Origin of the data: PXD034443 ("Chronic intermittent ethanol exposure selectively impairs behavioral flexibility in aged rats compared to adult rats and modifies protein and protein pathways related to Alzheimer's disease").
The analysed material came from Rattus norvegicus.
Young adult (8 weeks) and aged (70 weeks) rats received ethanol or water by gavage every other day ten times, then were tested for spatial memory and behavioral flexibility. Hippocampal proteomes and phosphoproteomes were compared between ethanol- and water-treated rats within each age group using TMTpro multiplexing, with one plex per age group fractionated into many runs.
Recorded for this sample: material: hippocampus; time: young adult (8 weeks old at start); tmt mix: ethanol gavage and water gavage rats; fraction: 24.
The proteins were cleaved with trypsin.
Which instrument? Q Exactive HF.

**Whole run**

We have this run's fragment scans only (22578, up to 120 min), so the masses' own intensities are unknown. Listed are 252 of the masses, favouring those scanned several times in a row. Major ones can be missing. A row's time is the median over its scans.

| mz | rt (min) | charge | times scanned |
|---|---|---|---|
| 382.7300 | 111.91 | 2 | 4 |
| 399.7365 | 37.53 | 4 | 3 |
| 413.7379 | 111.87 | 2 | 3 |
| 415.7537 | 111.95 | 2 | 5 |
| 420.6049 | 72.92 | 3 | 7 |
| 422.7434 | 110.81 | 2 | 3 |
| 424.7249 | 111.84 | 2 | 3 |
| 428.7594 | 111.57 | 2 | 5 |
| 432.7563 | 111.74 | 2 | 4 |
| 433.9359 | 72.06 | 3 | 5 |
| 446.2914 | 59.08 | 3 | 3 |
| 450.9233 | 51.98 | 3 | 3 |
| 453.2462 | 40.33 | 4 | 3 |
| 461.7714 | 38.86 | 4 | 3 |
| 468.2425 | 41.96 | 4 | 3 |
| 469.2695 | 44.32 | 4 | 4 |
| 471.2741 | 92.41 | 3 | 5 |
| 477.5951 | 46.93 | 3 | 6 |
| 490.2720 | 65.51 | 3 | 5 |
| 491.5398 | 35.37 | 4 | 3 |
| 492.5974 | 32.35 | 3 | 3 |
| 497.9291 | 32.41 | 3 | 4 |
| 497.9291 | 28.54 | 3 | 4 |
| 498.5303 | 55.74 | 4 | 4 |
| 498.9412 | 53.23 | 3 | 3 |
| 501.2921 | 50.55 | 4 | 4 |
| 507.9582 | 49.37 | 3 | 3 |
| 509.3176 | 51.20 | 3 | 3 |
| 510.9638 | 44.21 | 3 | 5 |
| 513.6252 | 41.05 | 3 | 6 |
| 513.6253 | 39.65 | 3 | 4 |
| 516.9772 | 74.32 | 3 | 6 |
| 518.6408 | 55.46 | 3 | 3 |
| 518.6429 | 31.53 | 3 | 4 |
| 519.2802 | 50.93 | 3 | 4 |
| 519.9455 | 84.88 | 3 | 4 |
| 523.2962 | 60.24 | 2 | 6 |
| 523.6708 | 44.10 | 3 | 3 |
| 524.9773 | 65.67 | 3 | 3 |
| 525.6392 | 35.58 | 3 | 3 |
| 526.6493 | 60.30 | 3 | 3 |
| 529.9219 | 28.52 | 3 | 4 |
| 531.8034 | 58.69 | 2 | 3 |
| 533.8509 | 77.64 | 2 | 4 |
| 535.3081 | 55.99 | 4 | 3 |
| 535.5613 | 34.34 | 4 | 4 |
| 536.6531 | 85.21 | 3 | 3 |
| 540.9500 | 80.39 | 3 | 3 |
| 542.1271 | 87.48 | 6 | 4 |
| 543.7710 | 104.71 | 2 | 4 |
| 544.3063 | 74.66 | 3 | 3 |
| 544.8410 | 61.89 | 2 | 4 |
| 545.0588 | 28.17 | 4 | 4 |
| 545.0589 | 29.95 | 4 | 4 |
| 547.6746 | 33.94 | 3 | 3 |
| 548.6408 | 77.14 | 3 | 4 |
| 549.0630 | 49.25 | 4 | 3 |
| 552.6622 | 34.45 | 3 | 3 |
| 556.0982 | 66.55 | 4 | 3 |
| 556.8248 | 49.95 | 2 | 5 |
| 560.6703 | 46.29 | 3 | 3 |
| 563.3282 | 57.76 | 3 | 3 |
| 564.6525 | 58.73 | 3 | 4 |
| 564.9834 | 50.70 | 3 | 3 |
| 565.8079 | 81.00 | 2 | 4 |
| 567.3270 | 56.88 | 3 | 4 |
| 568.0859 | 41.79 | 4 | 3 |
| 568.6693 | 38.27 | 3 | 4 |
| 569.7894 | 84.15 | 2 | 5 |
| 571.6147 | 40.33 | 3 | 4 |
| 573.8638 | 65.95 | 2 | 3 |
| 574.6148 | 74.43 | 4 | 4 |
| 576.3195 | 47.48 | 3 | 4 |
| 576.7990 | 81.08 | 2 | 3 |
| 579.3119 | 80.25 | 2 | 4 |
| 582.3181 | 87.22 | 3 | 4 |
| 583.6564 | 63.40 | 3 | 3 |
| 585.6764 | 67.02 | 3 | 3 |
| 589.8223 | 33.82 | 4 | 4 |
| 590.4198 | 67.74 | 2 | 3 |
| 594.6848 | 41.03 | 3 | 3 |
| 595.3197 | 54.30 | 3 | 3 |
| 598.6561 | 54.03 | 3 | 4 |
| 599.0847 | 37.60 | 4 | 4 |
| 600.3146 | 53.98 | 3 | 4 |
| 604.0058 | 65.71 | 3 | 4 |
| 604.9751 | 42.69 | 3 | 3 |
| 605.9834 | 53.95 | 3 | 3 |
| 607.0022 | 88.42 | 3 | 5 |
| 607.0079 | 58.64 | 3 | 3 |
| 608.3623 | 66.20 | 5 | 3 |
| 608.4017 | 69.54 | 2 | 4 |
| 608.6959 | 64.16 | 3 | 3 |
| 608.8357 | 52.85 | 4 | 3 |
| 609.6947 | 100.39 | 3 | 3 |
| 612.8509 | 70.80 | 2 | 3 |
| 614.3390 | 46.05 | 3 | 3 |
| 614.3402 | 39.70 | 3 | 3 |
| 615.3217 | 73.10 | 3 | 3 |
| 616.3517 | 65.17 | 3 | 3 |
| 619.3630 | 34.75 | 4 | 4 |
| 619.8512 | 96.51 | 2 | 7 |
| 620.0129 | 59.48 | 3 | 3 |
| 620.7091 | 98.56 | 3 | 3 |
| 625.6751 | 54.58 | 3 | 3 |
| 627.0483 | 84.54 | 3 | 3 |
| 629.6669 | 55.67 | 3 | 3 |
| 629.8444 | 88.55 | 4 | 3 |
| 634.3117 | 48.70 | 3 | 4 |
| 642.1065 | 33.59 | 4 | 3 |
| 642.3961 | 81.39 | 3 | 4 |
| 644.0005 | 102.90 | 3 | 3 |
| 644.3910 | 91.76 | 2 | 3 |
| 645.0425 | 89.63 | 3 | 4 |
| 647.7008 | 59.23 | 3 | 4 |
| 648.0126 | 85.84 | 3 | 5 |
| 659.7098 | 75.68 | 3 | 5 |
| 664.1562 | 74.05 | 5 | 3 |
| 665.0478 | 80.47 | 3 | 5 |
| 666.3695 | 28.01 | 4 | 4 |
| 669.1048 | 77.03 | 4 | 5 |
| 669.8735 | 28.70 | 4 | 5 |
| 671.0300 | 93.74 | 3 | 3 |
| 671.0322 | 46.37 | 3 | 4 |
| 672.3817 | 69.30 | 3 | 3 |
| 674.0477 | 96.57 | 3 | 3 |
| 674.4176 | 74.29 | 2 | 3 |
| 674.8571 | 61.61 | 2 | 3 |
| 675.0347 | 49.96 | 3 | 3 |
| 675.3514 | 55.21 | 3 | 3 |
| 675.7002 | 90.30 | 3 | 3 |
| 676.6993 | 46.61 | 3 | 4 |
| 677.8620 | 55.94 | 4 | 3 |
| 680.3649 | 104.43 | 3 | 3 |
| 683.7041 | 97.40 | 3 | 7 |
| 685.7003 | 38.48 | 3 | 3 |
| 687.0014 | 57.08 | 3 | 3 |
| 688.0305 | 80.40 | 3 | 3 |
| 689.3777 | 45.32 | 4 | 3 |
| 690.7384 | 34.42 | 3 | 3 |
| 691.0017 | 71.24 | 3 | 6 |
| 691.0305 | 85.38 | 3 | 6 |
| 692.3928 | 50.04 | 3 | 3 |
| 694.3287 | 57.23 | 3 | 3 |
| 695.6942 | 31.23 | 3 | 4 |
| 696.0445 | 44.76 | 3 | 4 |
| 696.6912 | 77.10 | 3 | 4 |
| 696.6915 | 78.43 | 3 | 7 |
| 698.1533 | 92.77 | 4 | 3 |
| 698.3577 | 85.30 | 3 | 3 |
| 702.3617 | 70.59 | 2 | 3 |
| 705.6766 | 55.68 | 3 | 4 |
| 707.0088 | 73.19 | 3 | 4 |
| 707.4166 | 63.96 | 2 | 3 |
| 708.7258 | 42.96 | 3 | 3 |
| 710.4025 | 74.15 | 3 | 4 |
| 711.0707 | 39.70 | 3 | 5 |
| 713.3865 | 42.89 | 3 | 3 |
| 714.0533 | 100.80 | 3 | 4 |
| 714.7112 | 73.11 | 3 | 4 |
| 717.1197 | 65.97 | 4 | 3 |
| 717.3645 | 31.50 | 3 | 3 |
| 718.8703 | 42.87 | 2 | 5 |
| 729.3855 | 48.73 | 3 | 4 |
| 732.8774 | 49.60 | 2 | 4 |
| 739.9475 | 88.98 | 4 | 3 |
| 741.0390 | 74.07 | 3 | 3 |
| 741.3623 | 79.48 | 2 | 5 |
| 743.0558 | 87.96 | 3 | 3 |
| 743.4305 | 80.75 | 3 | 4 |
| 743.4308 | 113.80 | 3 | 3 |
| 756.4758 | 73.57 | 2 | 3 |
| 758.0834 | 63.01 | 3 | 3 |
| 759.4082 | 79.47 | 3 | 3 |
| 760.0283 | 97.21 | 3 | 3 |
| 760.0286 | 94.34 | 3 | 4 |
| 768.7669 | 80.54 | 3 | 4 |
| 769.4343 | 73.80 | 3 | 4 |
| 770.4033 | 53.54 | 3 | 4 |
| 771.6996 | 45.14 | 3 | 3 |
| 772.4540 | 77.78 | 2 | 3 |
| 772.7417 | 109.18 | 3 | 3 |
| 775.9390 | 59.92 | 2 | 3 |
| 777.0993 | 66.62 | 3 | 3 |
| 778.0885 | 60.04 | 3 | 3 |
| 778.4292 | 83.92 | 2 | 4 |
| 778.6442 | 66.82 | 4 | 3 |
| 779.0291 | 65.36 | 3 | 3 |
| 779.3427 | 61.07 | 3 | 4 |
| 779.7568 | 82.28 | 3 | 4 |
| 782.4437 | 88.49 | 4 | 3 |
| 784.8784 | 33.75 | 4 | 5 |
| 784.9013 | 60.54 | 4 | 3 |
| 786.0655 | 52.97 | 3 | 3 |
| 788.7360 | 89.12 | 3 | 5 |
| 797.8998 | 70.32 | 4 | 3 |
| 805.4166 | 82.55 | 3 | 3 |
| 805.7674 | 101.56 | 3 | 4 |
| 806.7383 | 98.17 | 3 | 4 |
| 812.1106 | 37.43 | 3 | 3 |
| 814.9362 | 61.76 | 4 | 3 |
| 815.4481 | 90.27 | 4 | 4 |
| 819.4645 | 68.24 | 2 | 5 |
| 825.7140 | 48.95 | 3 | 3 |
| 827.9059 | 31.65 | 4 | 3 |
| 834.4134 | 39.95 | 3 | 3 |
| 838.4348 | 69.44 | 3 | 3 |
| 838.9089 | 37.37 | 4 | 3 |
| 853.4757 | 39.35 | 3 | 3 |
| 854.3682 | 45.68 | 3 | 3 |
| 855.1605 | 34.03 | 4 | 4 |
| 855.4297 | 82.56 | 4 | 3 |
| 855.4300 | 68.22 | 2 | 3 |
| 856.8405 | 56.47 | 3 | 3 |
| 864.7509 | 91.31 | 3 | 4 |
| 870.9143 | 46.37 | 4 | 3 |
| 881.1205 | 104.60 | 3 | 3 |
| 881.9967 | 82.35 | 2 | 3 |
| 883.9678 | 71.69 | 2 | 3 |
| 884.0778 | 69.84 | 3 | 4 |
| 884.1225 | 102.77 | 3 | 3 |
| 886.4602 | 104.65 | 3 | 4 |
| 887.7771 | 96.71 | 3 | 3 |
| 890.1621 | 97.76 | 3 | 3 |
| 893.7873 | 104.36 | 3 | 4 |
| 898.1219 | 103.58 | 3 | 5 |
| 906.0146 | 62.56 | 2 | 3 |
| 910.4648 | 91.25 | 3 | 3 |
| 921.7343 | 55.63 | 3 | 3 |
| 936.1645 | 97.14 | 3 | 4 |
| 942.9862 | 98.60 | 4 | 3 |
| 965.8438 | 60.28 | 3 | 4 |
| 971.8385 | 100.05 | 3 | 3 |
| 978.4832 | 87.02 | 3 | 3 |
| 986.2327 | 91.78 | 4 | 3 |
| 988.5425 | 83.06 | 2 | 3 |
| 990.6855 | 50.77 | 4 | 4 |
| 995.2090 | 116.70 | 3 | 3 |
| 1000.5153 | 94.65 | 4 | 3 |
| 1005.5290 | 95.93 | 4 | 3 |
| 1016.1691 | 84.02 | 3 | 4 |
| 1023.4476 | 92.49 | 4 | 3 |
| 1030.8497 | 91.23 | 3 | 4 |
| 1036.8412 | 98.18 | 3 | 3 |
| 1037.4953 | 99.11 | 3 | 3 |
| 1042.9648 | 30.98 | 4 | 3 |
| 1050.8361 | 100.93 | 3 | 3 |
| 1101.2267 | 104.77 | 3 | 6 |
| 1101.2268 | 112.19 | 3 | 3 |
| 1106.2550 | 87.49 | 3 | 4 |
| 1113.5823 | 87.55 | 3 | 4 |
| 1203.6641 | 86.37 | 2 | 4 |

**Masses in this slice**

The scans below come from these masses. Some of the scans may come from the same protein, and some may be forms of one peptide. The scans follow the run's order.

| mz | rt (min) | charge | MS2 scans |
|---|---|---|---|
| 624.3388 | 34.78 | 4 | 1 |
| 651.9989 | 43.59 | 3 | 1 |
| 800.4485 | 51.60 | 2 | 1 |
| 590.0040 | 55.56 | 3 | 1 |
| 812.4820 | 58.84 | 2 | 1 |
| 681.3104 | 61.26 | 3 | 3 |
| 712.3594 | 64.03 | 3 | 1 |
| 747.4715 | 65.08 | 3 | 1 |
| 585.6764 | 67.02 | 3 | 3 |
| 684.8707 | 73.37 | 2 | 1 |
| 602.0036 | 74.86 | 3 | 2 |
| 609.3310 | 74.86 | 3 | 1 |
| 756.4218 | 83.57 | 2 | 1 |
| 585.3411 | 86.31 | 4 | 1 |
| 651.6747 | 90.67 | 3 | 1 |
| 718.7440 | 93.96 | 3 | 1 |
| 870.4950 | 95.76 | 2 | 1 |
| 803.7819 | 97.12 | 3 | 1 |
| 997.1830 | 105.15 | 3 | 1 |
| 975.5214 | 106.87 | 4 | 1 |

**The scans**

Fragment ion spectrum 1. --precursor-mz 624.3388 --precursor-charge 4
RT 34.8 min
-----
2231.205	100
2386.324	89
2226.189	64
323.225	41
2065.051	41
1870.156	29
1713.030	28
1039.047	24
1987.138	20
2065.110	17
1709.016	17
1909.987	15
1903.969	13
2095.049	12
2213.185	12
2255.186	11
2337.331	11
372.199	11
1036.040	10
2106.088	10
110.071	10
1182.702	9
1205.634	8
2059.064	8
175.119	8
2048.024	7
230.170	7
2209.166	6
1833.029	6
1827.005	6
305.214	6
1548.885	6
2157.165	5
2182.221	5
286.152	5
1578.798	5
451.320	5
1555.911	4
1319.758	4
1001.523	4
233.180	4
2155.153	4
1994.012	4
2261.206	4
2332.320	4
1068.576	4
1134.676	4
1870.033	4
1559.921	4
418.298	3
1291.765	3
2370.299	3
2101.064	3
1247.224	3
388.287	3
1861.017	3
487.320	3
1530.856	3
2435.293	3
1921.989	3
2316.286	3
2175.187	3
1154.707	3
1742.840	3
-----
Possible peptides: not identified

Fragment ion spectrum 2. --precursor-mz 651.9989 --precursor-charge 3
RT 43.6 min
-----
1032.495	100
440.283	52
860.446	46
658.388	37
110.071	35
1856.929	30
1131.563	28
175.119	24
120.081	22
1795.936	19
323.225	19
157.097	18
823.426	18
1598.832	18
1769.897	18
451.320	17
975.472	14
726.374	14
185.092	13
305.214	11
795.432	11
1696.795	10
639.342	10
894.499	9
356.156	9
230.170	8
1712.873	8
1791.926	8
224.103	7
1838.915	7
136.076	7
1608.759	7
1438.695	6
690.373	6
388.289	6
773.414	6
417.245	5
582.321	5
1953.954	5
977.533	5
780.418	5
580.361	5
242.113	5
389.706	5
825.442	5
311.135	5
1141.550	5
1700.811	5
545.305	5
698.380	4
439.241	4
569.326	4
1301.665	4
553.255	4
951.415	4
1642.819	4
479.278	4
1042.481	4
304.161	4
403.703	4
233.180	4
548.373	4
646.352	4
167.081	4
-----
Possible peptides:
  [+304.2071]-PSGNYVGDSDLQLER, near certain, 99%
From: Tubulin beta-3 chain (Tubb3, Q4QRB4)
Peak labels: immonium Y = 136.076, y1 = 175.119, y2 = 304.161, cleaved tag = 305.214, y3 = 417.245, y4 = 545.305, y5 = 658.388, y6 = 773.414, a5 = 795.432, b5 = 823.426, y7 = 860.446, y8 = 975.472, y9 = 1032.495, y10 = 1131.563

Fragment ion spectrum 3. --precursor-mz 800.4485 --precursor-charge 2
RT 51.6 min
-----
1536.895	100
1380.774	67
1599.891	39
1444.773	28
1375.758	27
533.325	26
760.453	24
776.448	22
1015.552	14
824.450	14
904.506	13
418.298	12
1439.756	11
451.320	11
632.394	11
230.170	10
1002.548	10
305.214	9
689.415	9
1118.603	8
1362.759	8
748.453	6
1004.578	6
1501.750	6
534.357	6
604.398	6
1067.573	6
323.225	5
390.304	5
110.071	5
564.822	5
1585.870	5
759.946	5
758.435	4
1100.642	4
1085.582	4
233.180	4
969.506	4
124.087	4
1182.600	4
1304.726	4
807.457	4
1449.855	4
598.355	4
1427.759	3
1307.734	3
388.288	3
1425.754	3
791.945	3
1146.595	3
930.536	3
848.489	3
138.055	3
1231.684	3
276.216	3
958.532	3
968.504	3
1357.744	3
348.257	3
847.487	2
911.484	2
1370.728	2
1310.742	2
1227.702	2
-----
Possible peptides:
  [+304.2071]-LDVGSPEM[+15.9949]K[+304.2071], near certain, 99%
From: B-cell receptor-associated protein (Bcap31, A0A0G2JXK2)
Peak labels: cleaved tag = 305.214, a1 = 390.304, b1 = 418.298, y1 = 451.320, b2 = 533.325, y2-CH4SO = 534.357, y2 = 598.355, a3 = 604.398, b3 = 632.394, b4 = 689.415, a5 = 748.453, b5-H2O = 758.435, y4-CH4SO = 760.453, b5 = 776.448, y4 = 824.450, y5-CH4SO = 847.487, y6-CH4SO = 904.506, y5 = 911.484, y6 = 968.504, b7 = 1002.548, y7 = 1067.573, b8-CH4SO = 1085.582, y8-CH4SO = 1118.603, y8 = 1182.600, prec = 1599.891

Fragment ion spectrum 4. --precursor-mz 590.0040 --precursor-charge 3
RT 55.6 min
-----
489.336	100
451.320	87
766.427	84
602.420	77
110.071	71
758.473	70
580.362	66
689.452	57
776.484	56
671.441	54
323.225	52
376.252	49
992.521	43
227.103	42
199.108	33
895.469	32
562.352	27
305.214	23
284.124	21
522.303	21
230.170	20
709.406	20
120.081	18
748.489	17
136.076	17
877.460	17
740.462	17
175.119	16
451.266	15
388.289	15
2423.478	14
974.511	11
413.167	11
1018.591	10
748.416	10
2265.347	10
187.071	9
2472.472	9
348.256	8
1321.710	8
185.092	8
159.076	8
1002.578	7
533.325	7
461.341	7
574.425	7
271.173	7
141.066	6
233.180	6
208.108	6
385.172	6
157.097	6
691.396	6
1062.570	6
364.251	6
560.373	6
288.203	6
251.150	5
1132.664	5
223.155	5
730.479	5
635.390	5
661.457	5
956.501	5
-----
Possible peptides:
  [+304.2071]-ALLSSPEGEEK[+304.2071], near certain, 99%
From: RCR-type E3 ubiquitin transferase (Mycbp2, A0A8I6A2N3)
Peak labels: int. SP-CO = 157.097, int. EG-CO = 159.076, int. SP = 185.092, int. EG = 187.071, int. PE-CO = 199.108, int. PE = 227.103, int. PEG = 284.124, cleaved tag = 305.214, a1 = 348.256, b1 = 376.252, int. PEGE = 413.167, y1 = 451.320, a2 = 461.341, b2 = 489.336, y2-H2O = 562.352, a3 = 574.425, y2 = 580.362, b3 = 602.420, a4 = 661.457, b4-H2O = 671.441, b4 = 689.452, y3-H2O = 691.396, y3 = 709.406, y4-H2O = 748.416, a5 = 748.489, b5-H2O = 758.473, y4 = 766.427, b5 = 776.484, y5-H2O = 877.460, y5 = 895.469, y6-H2O = 974.511, y6 = 992.521, b7 = 1002.578

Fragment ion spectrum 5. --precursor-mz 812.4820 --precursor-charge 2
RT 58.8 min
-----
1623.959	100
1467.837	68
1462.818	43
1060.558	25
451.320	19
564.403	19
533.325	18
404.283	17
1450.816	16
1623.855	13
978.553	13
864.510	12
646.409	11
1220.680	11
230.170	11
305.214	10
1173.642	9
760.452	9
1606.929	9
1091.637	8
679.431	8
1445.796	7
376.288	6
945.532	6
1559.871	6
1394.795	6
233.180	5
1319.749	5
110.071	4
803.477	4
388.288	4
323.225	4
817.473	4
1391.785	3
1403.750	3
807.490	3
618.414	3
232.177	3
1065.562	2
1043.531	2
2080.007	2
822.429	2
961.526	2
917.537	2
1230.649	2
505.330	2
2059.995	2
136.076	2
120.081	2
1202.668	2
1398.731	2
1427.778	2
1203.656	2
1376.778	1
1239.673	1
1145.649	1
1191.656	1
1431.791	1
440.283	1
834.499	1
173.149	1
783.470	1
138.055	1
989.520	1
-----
Possible peptides:
  [+304.2071]-VEINGQDLK[+304.2071], near certain, 99%
From: Beta-secretase 1 (Bace1, P56819)
Peak labels: cleaved tag = 305.214, a1 = 376.288, b1 = 404.283, y1 = 451.320, a2 = 505.330, b2 = 533.325, y2 = 564.403, a3 = 618.414, b3 = 646.409, y3 = 679.431, b4 = 760.452, prec-H2O 2+ = 803.477, y4 = 807.490, b5 = 817.473, y5 = 864.510, a6 = 917.537, b6 = 945.532, y6-NH3 = 961.526, y6 = 978.553, b7-NH3 = 1043.531, b7 = 1060.558, y7 = 1091.637, a8 = 1145.649, b8 = 1173.642, y8-H2O = 1202.668, y8-NH3 = 1203.656, y8 = 1220.680, prec = 1623.959

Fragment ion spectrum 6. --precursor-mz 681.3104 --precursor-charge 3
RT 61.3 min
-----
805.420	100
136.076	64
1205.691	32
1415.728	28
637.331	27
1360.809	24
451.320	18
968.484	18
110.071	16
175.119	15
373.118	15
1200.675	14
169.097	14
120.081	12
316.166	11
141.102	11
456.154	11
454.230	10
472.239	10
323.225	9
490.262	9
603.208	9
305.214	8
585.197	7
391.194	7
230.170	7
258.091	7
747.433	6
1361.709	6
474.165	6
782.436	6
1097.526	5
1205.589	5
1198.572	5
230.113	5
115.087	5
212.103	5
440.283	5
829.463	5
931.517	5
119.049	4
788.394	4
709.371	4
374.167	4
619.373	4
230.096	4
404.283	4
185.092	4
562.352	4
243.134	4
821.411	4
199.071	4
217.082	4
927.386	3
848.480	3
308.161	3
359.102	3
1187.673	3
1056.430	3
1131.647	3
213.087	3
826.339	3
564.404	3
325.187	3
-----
Possible peptides:
  QTLEPC[+57.0215]DTEYPAFVSER, near certain, 99%
From: Voltage-dependent calcium channel subunit alpha-2/delta-3 (Cacna2d3, Q8CFG5)
Peak labels: immonium F = 120.081, immonium Y = 136.076, int. PA-CO = 141.102, int. PA = 169.097, y1 = 175.119, int. DT-H2O = 199.071, b2-H2O = 212.103, b2-NH3 = 213.087, int. DT = 217.082, int. PC[+57.0215]-CO = 230.096, b2 = 230.113, int. LE = 243.134, int. PC[+57.0215] = 258.091, int. PAF = 316.166, b3-H2O = 325.187, int. PC[+57.0215]D = 373.118, y3-NH3 = 374.167, y3 = 391.194, b4-H2O = 454.230, b4 = 472.239, int. PC[+57.0215]DT = 474.165, y4 = 490.262, int. PC[+57.0215]DTE = 603.208, y5 = 637.331, y7-NH3 = 788.394, y7 = 805.420, b7-H2O = 826.339, b8-H2O = 927.386, y8 = 968.484, b9-H2O = 1056.430, y9 = 1097.526, y10 = 1198.572

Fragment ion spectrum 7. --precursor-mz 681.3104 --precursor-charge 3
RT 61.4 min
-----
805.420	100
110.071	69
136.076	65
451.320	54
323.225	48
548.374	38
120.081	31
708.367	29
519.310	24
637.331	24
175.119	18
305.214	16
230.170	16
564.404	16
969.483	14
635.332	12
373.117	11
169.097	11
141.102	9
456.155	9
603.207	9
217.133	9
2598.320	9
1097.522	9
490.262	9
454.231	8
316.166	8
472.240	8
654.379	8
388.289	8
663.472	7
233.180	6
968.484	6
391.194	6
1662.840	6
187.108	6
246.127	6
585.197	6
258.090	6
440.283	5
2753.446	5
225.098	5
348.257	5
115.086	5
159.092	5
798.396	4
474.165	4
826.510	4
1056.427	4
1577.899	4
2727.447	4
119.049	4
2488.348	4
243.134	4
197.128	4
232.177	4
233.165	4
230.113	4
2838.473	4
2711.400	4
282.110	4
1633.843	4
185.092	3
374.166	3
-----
The same precursor as scan 6 and at about the same time. The peaks in common include scan 6's b4, y1, y3, y4, y5, y7, y8 and y9.
Possible peptides:
  QTLEPC[+57.0215]DTEYPAFVSER, near certain, 99%
From: Voltage-dependent calcium channel subunit alpha-2/delta-3 (Cacna2d3, Q8CFG5)
Peak labels: immonium F = 120.081, immonium Y = 136.076, y1 = 175.119, b2 = 230.113, int. PAF = 316.166, int. PC[+57.0215]D = 373.117, y3-NH3 = 374.166, y3 = 391.194, b4-H2O = 454.231, b4 = 472.240, int. PC[+57.0215]DT = 474.165, y4 = 490.262, int. PC[+57.0215]DTE = 603.207, y5 = 637.331, y6 = 708.367, y7 = 805.420, y8 = 968.484, b9-H2O = 1056.427, y9 = 1097.522

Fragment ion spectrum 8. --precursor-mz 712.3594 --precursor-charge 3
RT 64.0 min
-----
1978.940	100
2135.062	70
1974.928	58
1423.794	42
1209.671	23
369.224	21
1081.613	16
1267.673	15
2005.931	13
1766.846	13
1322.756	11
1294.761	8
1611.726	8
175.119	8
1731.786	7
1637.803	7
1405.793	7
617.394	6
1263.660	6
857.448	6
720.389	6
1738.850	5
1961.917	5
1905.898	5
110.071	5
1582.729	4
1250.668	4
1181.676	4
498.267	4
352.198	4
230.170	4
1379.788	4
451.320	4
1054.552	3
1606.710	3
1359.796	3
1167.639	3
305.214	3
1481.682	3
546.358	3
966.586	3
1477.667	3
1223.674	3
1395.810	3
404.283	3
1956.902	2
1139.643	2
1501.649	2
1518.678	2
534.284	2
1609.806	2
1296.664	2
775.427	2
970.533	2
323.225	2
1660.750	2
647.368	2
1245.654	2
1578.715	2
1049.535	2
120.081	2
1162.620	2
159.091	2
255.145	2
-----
Possible peptides:
  [+304.2071]-VAAAPQVWAGC[+57.0215]AEEPPR plus a sodium ion in place of a proton (+21.982 Da), site not determined, toss-up, 40%
  other, toss-up, 60%
From: Drebrin (Dbn1, Q07266), if the peptide is right
Peak labels: immonium W = 159.091, y1 = 175.119, y2-NH3 = 255.145, cleaved tag = 305.214, y3-NH3 = 352.198, y3 = 369.224, b1 = 404.283, y4 = 498.267, b3 = 546.358, b4 = 617.394, y13-NH3 = 1501.649, y13 = 1518.678, a13 = 1609.806, b13 = 1637.803, y15 = 1660.750, y16 = 1731.786, a14 = 1738.850, b14 = 1766.846, prec = 2135.062

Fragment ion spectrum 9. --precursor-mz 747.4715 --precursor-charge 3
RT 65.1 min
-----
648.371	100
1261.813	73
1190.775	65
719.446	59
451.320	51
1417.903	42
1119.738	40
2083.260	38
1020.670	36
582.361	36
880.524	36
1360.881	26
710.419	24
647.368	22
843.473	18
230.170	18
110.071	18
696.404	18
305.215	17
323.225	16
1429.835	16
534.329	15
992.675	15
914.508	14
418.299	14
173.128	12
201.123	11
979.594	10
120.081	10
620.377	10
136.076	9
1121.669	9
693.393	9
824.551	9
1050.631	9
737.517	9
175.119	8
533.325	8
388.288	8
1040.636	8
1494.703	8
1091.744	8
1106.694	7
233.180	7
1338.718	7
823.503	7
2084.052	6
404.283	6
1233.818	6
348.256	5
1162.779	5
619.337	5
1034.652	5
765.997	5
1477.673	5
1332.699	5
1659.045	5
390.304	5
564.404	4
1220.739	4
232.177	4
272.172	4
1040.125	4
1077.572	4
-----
Possible peptides:
  [+304.2071]-K[+304.2071]SPVVAAVGIQMK[+304.2071], near certain, 99%
From: Voltage-dependent calcium channel subunit alpha-2/delta-3 (Cacna2d3, Q8CFG5)
Peak labels: cleaved tag = 305.215, y1 = 451.320, y2 = 582.361, y3-NH3 = 693.393, y3 = 710.419, b1 = 737.517, b10 2+ = 765.997, y4 = 823.503, b2 = 824.551, y5 = 880.524, y6 = 979.594, a4 = 992.675, b4 = 1020.670, y7 = 1050.631, a5 = 1091.744, b5 = 1119.738, y8 = 1121.669, a6 = 1162.779, b6 = 1190.775, y9 = 1220.739, a7 = 1233.818, b7 = 1261.813, b8 = 1360.881, b9 = 1417.903, b11 = 1659.045

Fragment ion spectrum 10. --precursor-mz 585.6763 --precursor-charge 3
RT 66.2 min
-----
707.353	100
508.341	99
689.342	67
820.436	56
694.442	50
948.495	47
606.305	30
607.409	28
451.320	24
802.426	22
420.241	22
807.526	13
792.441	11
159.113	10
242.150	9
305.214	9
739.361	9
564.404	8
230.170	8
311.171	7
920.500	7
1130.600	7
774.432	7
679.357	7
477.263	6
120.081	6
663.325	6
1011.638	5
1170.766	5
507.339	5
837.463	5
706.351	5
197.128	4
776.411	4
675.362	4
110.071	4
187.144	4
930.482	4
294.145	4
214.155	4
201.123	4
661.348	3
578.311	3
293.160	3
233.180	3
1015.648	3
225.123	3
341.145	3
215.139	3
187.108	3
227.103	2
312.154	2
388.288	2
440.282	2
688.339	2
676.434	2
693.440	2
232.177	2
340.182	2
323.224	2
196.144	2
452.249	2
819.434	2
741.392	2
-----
Possible peptides:
  [+304.2071]-N[+0.9840]GETLQISVGK[+304.2071], near certain, 99%
From: Thioredoxin-related transmembrane protein 4 (Tmx4, G3V912)
Peak labels: int. SV-CO = 159.113, int. SV = 187.108, int. TL-CO = 187.144, int. TL-H2O = 197.128, int. IS = 201.123, int. LQ-CO = 214.155, int. TL = 215.139, int. LQ = 242.150, cleaved tag = 305.214, b1 = 420.241, y1 = 451.320, b2 = 477.263, y2 = 508.341, a3 = 578.311, b3 = 606.305, y3 = 607.409, y4-H2O = 676.434, a4 = 679.357, b4-H2O = 689.342, y4 = 694.442, b4 = 707.353, a5 = 792.441, b5-H2O = 802.426, y5 = 807.526, b5 = 820.436, a6 = 920.500, b6-H2O = 930.482, b6 = 948.495, b8-H2O = 1130.600

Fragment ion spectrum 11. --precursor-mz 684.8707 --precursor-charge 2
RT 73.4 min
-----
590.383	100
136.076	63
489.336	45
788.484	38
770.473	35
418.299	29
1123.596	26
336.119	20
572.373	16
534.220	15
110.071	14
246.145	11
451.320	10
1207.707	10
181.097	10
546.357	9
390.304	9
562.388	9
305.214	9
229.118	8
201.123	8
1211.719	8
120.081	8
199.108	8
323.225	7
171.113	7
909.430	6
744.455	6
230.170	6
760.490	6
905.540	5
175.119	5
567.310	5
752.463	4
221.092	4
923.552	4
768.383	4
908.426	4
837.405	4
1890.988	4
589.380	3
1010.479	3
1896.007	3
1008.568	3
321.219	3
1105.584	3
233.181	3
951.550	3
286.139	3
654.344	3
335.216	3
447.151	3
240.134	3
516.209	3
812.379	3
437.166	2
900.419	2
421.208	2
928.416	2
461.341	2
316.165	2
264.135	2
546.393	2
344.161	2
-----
Possible peptides:
  [+304.2071]-LATPTYGDLN, near certain, 99%
From: Tubulin beta-3 chain (Tubb3, Q4QRB4)
Peak labels: immonium Y = 136.076, int. TP-CO = 171.113, int. TP-H2O = 181.097, int. TP = 199.108, int. YG = 221.092, y2-NH3 = 229.118, y2 = 246.145, int. GDL = 286.139, cleaved tag = 305.214, int. YGD = 336.119, a1 = 390.304, b1 = 418.299, int. TYGD = 437.166, a2 = 461.341, b2 = 489.336, int. PTYGD = 534.220, a3 = 562.388, b3-H2O = 572.373, b3 = 590.383, a5 = 760.490, b5-H2O = 770.473, b5 = 788.484, a6 = 923.552, b6 = 951.550, b7 = 1008.568, b8-H2O = 1105.584, b8 = 1123.596

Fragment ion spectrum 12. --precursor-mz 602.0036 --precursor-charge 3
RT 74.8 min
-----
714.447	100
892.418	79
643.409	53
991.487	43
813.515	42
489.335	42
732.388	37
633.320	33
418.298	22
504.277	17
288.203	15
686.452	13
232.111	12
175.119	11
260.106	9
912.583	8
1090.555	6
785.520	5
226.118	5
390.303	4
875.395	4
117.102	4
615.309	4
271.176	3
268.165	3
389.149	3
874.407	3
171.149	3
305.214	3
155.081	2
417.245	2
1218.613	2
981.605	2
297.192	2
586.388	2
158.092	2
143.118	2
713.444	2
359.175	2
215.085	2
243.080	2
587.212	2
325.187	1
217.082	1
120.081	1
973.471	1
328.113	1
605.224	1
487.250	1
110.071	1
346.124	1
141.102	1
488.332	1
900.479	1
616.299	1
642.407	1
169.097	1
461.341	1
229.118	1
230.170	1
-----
Possible peptides:
  [+304.2071]-IAPGAVVC[+57.0215]VESEIR, near certain, 99%
From: Dynactin subunit 6 (Dctn6, A0A8I5Y4I3)
Peak labels: int. AP-CO = 141.102, int. PG = 155.081, y1-NH3 = 158.092, int. AP = 169.097, y1 = 175.119, int. ES = 217.082, int. APG = 226.118, int. VE = 229.118, int. VC[+57.0215]-CO = 232.111, int. VC[+57.0215] = 260.106, y2-NH3 = 271.176, y2 = 288.203, cleaved tag = 305.214, int. PGAV = 325.187, int. ESE-H2O = 328.113, int. ESE = 346.124, int. VVC[+57.0215] = 359.175, int. C[+57.0215]VE = 389.149, a1 = 390.303, y3 = 417.245, b1 = 418.298, a2 = 461.341, y4-NH3 = 487.250, b2 = 489.335, y4 = 504.277, b3 = 586.388, y5-H2O = 615.309, y5-NH3 = 616.299, y5 = 633.320, b4 = 643.409, a5 = 686.452, b5 = 714.447, y6 = 732.388, a6 = 785.520, b6 = 813.515, y7-H2O = 874.407, y7-NH3 = 875.395, y7 = 892.418, b7 = 912.583, y8-H2O = 973.471, y8 = 991.487, y9 = 1090.555, y11 = 1218.613

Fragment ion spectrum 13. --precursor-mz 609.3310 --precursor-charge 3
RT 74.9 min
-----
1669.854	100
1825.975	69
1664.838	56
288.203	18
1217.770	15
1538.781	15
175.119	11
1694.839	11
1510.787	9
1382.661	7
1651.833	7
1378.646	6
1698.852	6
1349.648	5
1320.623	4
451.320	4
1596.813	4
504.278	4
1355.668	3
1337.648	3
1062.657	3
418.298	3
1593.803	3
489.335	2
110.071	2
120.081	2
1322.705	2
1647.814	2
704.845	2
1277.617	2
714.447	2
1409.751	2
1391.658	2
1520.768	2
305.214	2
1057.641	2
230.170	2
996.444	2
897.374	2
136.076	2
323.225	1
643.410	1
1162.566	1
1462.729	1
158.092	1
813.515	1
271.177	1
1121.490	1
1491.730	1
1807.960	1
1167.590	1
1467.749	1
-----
Relative to scan 12, this peptide measures about 21.98 Da heavier. Shared peaks include scan 12's b1, b2, b4, b5, b6, y1, y2 and y4.
Possible peptides:
  [+304.2071]-IAPGAVVC[+57.0215]VESEIR with a sodium ion in place of a proton (+21.982 Da); the site is not settled, very likely, 90%
From: Dynactin subunit 6 (Dctn6, A0A8I5Y4I3)
Peak labels: y1-NH3 = 158.092, y1 = 175.119, y2-NH3 = 271.177, y2 = 288.203, cleaved tag = 305.214, b1 = 418.298, b2 = 489.335, y4 = 504.278, b4 = 643.410, y13 2+ = 704.845, b5 = 714.447, b6 = 813.515, y7-NH3 = 897.374, y8-NH3 = 996.444, y12-NH3 = 1320.623, b10 = 1322.705, y12 = 1337.648, y13-NH3 = 1391.658, b11 = 1409.751, a12 = 1510.787, b12-H2O = 1520.768, b12 = 1538.781, prec = 1825.975

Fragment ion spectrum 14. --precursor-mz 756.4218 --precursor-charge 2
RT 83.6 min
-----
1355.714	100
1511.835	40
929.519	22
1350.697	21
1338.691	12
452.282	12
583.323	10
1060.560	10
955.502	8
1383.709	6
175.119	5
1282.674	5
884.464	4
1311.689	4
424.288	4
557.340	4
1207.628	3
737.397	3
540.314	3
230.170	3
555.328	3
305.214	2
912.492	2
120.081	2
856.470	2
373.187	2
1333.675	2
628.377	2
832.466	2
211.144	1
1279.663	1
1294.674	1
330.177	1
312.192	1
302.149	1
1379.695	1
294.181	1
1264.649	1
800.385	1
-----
Possible peptides:
  [+304.2071]-FMPGFAPLTAR, near certain, 99%
From: Tubulin beta-3 chain (Tubb3, Q4QRB4)
Peak labels: immonium F = 120.081, y1 = 175.119, int. PLT-H2O = 294.181, int. PGF = 302.149, cleaved tag = 305.214, int. PLT = 312.192, y3-NH3 = 330.177, int. PGFA = 373.187, a1 = 424.288, b1 = 452.282, y5-NH3 = 540.314, a2 = 555.328, y5 = 557.340, b2 = 583.323, y6 = 628.377, b4 = 737.397, y8 = 832.466, a5 = 856.470, b5 = 884.464, y9-NH3 = 912.492, y9 = 929.519, b6 = 955.502, y10 = 1060.560, prec = 1511.835

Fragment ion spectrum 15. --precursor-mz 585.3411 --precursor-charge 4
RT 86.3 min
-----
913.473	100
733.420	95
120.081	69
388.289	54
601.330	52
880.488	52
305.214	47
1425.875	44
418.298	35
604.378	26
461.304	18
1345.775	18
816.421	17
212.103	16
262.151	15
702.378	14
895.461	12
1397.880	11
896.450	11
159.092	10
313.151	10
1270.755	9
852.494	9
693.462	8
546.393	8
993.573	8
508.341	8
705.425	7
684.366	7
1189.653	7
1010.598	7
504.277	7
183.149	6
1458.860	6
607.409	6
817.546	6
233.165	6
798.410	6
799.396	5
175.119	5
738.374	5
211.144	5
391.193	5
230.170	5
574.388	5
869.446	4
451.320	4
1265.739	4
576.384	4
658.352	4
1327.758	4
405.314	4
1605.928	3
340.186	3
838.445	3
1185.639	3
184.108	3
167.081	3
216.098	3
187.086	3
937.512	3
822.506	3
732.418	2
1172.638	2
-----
Possible peptides:
  [+304.2071]-LWEFLK[+304.2071]PNTPLESR, near certain, 99%
From: ELMO domain containing 1 (Elmod1, A0A8I6GJG9)
Peak labels: immonium F = 120.081, immonium W = 159.092, y1 = 175.119, int. PL-CO = 183.149, int. PN-CO = 184.108, int. PL = 211.144, int. PN = 212.103, int. NT = 216.098, y2 = 262.151, cleaved tag = 305.214, int. PNT = 313.151, int. PLE = 340.186, y3 = 391.193, b1 = 418.298, y4 = 504.277, int. LK[+304.2071] = 546.393, a2 = 576.384, y5 = 601.330, b2 = 604.378, y6-H2O = 684.366, int. FLK[+304.2071] = 693.462, y6 = 702.378, a3 = 705.425, b3 = 733.420, y7-H2O = 798.410, y7-NH3 = 799.396, y7 = 816.421, int. EFLK[+304.2071] = 822.506, a4 = 852.494, b4 = 880.488, y8-H2O = 895.461, y8-NH3 = 896.450, y8 = 913.473, b5 = 993.573, y9-H2O = 1327.758, y9 = 1345.775, a6 = 1397.880, b6 = 1425.875, y10 = 1458.860, y11 = 1605.928

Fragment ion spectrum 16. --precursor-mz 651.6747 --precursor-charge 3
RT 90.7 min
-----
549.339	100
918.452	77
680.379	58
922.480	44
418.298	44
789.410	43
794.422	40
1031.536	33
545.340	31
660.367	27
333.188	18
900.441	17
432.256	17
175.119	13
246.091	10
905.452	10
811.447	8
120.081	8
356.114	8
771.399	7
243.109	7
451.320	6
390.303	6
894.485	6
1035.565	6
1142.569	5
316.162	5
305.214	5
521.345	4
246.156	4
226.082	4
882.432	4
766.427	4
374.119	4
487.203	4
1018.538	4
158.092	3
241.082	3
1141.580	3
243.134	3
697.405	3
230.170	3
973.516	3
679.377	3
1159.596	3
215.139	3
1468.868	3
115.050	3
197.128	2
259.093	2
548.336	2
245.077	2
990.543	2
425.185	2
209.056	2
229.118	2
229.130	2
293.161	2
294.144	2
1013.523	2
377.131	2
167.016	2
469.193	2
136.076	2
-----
Possible peptides:
  [+304.2071]-LMMNQLEEDLVSAR, near certain, 99%
From: Citron rho-interacting kinase (Cit, E9PSL7)
Peak labels: y1-NH3 = 158.092, y1 = 175.119, int. LE-CO = 215.139, int. DL = 229.118, y2-NH3 = 229.130, int. EE-H2O = 241.082, int. NQ = 243.109, int. LE = 243.134, int. ED = 245.077, int. MN = 246.091, y2 = 246.156, int. EE = 259.093, cleaved tag = 305.214, y3-NH3 = 316.162, y3 = 333.188, int. EED = 374.119, int. MMN = 377.131, a1 = 390.303, b1 = 418.298, y4 = 432.256, int. LEED = 487.203, a2 = 521.345, y5 = 545.340, b2 = 549.339, y6 = 660.367, b3 = 680.379, a4 = 766.427, y7-H2O = 771.399, y7 = 789.410, b4 = 794.422, a5 = 894.485, y8-H2O = 900.441, b5-NH3 = 905.452, y8 = 918.452, b5 = 922.480, y9-H2O = 1013.523, b6-NH3 = 1018.538, y9 = 1031.536, b6 = 1035.565, y10-H2O = 1141.580, y10-NH3 = 1142.569, y10 = 1159.596

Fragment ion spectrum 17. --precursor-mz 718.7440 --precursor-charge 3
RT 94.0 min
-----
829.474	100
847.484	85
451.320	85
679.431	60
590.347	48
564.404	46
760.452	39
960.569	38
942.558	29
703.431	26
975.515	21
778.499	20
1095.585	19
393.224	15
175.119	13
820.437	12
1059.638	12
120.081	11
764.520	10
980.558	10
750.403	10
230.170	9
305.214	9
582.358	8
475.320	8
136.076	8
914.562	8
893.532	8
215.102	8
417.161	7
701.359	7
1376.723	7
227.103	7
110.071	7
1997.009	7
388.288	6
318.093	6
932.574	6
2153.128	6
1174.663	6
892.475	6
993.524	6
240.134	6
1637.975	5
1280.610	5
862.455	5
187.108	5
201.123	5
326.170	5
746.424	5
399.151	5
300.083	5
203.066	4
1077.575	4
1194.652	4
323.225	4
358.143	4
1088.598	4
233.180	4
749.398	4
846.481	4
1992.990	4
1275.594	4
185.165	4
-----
Possible peptides:
  [+304.2071]-GIDLGSLVDSDVDLK[+304.2071], near certain, 99%
From: Sterol regulatory element-binding protein 2 (Srebf2, Q3T1I5)
Peak labels: int. VD-CO = 187.108, int. SL = 201.123, int. DS = 203.066, int. VD = 215.102, int. DSD-H2O = 300.083, cleaved tag = 305.214, int. DSD = 318.093, int. VDSD = 417.161, y1 = 451.320, b2 = 475.320, y2 = 564.404, b3 = 590.347, y3 = 679.431, b4 = 703.431, b5 = 760.452, y4 = 778.499, b6-H2O = 829.474, b6 = 847.484, y5 = 893.532, a7 = 932.574, b7-H2O = 942.558, b7 = 960.569, y6 = 980.558, b8 = 1059.638, y7-H2O = 1077.575, y7 = 1095.585, b9 = 1174.663, y8 = 1194.652, b11 = 1376.723

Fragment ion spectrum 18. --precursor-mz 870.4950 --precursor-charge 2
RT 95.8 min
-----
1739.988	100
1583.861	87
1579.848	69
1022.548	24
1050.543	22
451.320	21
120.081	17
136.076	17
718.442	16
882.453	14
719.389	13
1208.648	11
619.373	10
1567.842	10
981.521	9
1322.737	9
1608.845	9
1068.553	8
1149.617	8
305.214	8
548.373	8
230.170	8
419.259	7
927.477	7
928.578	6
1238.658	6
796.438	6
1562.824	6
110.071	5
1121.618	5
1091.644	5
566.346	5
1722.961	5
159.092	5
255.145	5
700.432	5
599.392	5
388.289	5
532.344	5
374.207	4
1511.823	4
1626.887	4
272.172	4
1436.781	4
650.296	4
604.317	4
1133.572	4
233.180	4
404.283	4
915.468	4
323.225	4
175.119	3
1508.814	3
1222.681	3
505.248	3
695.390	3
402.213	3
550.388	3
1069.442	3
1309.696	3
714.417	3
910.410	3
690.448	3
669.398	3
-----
Possible peptides:
  [+304.2071]-NLSVPLYMVFPR, near certain, 99%
From: Vacuolar protein sorting-associated protein 26C (Vps26c, A0A8I6A9V7)
Peak labels: immonium F = 120.081, immonium Y = 136.076, y1 = 175.119, y2-NH3 = 255.145, y2 = 272.172, cleaved tag = 305.214, int. PLY = 374.207, y3-NH3 = 402.213, b1 = 419.259, int. PLYM = 505.248, b2 = 532.344, int. PLYMV = 604.317, b3 = 619.373, a4 = 690.448, b4-H2O = 700.432, b4 = 718.442, b6 = 928.578, y8 = 1022.548, b7 = 1091.644, y9 = 1121.618, y10 = 1208.648, b8 = 1222.681, prec = 1739.988
Looks chimeric with: [+304.2071]-VAEDYVSVAAFQVMTEDK[+304.2071] [z=3] - y1 = 451.320, y2 = 566.346, y3 = 695.390, b4 = 719.389, y4 = 796.438, b5 = 882.453, y5 = 927.477, b6 = 981.521, b7 = 1068.553, b9 = 1238.658, b10 = 1309.696

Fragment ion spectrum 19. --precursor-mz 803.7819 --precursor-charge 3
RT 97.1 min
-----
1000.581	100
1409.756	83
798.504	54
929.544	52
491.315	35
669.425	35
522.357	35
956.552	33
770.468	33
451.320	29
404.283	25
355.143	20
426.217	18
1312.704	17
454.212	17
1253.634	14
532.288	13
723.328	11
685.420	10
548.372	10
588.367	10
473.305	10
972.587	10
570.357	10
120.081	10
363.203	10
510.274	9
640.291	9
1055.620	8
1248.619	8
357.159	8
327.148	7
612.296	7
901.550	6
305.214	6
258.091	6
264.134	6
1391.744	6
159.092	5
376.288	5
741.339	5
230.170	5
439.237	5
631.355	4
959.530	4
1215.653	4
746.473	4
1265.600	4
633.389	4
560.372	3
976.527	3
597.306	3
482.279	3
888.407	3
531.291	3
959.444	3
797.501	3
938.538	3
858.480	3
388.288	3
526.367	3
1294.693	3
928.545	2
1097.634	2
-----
Possible peptides:
  [+304.2071]-VSPPLMAPPC[+57.0215]VWTFAK[+304.2071], near certain, 99%
From: GOLD domain-containing protein (Tmed8, A0ABK0M1P8)
Peak labels: immonium F = 120.081, immonium W = 159.092, int. PC[+57.0215] = 258.091, cleaved tag = 305.214, int. PPC[+57.0215] = 355.143, int. PC[+57.0215]V = 357.159, a1 = 376.288, b1 = 404.283, int. PPLM = 439.237, y1 = 451.320, int. PPC[+57.0215]V = 454.212, b2-H2O = 473.305, b2 = 491.315, int. PPLMA = 510.274, y2 = 522.357, a3 = 560.372, b3-H2O = 570.357, b3 = 588.367, int. PPC[+57.0215]VW = 640.291, y3 = 669.425, b4 = 685.420, int. PPC[+57.0215]VWT = 741.339, y4 = 770.468, b5 = 798.504, a6 = 901.550, b6 = 929.544, y5-H2O = 938.538, y5 = 956.552, a7 = 972.587, b7 = 1000.581, y6 = 1055.620, b8 = 1097.634, y7 = 1215.653, y8-H2O = 1294.693, y8 = 1312.704, y9-H2O = 1391.744, y9 = 1409.756

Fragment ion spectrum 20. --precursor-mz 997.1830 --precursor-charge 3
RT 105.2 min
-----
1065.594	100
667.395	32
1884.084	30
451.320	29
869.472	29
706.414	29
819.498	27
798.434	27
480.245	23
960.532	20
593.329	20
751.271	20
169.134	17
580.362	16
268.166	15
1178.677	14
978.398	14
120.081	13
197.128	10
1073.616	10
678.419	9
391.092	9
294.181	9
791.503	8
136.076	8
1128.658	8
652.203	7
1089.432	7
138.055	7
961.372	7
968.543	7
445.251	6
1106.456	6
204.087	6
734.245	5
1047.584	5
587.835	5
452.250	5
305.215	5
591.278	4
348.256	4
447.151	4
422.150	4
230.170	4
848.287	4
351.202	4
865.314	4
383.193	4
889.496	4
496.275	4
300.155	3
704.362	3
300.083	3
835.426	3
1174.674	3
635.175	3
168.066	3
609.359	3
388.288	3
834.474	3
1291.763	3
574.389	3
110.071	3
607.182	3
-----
Possible peptides:
  DDC[+57.0215]FNVNIQPPVGELLLPVAMSEK[+304.2071], near certain, 99%
From: AP-3 complex subunit beta (Ap3b1, A0ABK0LIE5)
Peak labels: immonium F = 120.081, int. PV-CO = 169.134, int. PV = 197.128, int. PVA = 268.166, int. PPV = 294.181, int. GEL = 300.155, cleaved tag = 305.215, int. PPVG = 351.202, int. PVGE = 383.193, b3 = 391.092, int. C[+57.0215]FN = 422.150, y1 = 451.320, int. PPVGE = 480.245, int. PVGEL = 496.275, y2 = 580.362, int. PPVGEL = 593.329, int. PVGELL = 609.359, b5-NH3 = 635.175, b5 = 652.203, y3 = 667.395, b6-NH3 = 734.245, b6 = 751.271, y4 = 798.434, b7-NH3 = 848.287, b7 = 865.314, y5 = 869.472, b8-NH3 = 961.372, y6 = 968.543, b8 = 978.398, y7-H2O = 1047.584, y7 = 1065.594, b9-NH3 = 1089.432, b9 = 1106.456, y8 = 1178.677, y9 = 1291.763, y15 = 1884.084

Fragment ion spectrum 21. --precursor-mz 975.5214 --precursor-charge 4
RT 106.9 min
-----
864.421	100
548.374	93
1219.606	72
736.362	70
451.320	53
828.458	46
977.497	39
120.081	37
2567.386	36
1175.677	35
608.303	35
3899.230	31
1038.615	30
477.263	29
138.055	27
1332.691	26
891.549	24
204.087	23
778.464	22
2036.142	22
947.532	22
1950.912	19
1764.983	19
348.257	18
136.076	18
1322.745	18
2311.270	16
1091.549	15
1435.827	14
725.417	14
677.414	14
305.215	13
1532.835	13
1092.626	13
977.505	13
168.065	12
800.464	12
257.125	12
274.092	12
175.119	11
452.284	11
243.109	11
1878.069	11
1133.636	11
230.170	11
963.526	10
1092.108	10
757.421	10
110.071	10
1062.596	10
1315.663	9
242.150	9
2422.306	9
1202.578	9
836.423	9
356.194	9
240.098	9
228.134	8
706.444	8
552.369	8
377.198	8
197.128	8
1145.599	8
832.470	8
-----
Possible peptides:
  [+304.2071]-GDMQQLNQLGAQQFSALTEVLFHFLTEPK[+304.2071], near certain, 99%
From: COMM domain containing 7 (Commd7, A0ABK0LV51)
Peak labels: immonium H = 110.071, immonium F = 120.081, int. LN = 228.134, int. QL = 242.150, int. NQ = 243.109, int. QQ = 257.125, cleaved tag = 305.215, int. QLN = 356.194, y1 = 451.320, b2 = 477.263, y2 = 548.374, b3 = 608.303, y3 = 677.414, b4 = 736.362, y4 = 778.464, y11 2+ = 832.470, a5 = 836.423, b5 = 864.421, y5 = 891.549, b6 = 977.505, y6 = 1038.615, b7 = 1091.549, y16 2+ = 1092.108, y7 = 1175.677, b8-NH3 = 1202.578, b8 = 1219.606, b9-NH3 = 1315.663, y8 = 1322.745, b9 = 1332.691, y9 = 1435.827, y12 = 1764.983, y13 = 1878.069, y15 = 2036.142, y17 = 2311.270, y18-NH3 = 2422.306, y20 = 2567.386

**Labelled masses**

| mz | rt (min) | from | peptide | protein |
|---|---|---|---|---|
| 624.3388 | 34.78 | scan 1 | unknown | - |
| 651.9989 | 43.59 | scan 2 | [+304.2071]-PSGNYVGDSDLQLER | Tubb3 |
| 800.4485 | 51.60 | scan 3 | [+304.2071]-LDVGSPEM[+15.9949]K[+304.2071] | Bcap31 |
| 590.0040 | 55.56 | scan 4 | [+304.2071]-ALLSSPEGEEK[+304.2071] | Mycbp2 |
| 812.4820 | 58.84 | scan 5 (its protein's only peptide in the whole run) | [+304.2071]-VEINGQDLK[+304.2071] | Bace1 (rests on one peptide) |
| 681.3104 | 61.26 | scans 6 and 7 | QTLEPC[+57.0215]DTEYPAFVSER | Cacna2d3 |
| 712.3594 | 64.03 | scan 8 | [+304.2071]-VAAAPQVWAGC[+57.0215]AEEPPR and a sodium ion in place of a proton (+21.982 Da), position not fixed by the fragments (only a guess) | Dbn1, if the peptide is right |
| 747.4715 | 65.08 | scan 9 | [+304.2071]-K[+304.2071]SPVVAAVGIQMK[+304.2071] | Cacna2d3 |
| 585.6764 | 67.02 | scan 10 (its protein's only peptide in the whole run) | [+304.2071]-N[+0.9840]GETLQISVGK[+304.2071] | Tmx4 (rests on one peptide) |
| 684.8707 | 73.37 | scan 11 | [+304.2071]-LATPTYGDLN | Tubb3 |
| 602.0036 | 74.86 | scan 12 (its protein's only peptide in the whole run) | [+304.2071]-IAPGAVVC[+57.0215]VESEIR | Dctn6 (rests on one peptide) |
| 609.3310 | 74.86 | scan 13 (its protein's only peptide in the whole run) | [+304.2071]-IAPGAVVC[+57.0215]VESEIR with a sodium ion in place of a proton (+21.982 Da) (unlocalised) | Dctn6 (rests on one peptide) |
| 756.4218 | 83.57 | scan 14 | [+304.2071]-FMPGFAPLTAR | Tubb3 |
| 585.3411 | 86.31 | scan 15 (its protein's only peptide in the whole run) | [+304.2071]-LWEFLK[+304.2071]PNTPLESR | Elmod1 (rests on one peptide) |
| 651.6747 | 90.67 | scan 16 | [+304.2071]-LMMNQLEEDLVSAR | Cit |
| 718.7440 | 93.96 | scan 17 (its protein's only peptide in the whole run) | [+304.2071]-GIDLGSLVDSDVDLK[+304.2071] | Srebf2 (rests on one peptide) |
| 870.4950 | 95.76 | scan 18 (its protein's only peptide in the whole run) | [+304.2071]-NLSVPLYMVFPR | Vps26c (rests on one peptide) |
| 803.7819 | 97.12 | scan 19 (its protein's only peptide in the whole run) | [+304.2071]-VSPPLMAPPC[+57.0215]VWTFAK[+304.2071] | Tmed8 (rests on one peptide) |
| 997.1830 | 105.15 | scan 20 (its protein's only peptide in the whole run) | DDC[+57.0215]FNVNIQPPVGELLLPVAMSEK[+304.2071] | Ap3b1 (rests on one peptide) |
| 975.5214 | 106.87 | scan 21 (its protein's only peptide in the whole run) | [+304.2071]-GDMQQLNQLGAQQFSALTEVLFHFLTEPK[+304.2071] | Commd7 (rests on one peptide) |

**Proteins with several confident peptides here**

- Scans 2, 11 and 14: 3 peptides of Tubulin beta-3 chain (Tubb3, Q4QRB4). These scans cover residues 32-46, 217-226 and 266-276 of its 450 residues.
- Scans 6, 7 and 9: 2 peptides of Voltage-dependent calcium channel subunit alpha-2/delta-3 (Cacna2d3, Q8CFG5). These scans cover residues 805-817 and 958-974 of its 1085 residues.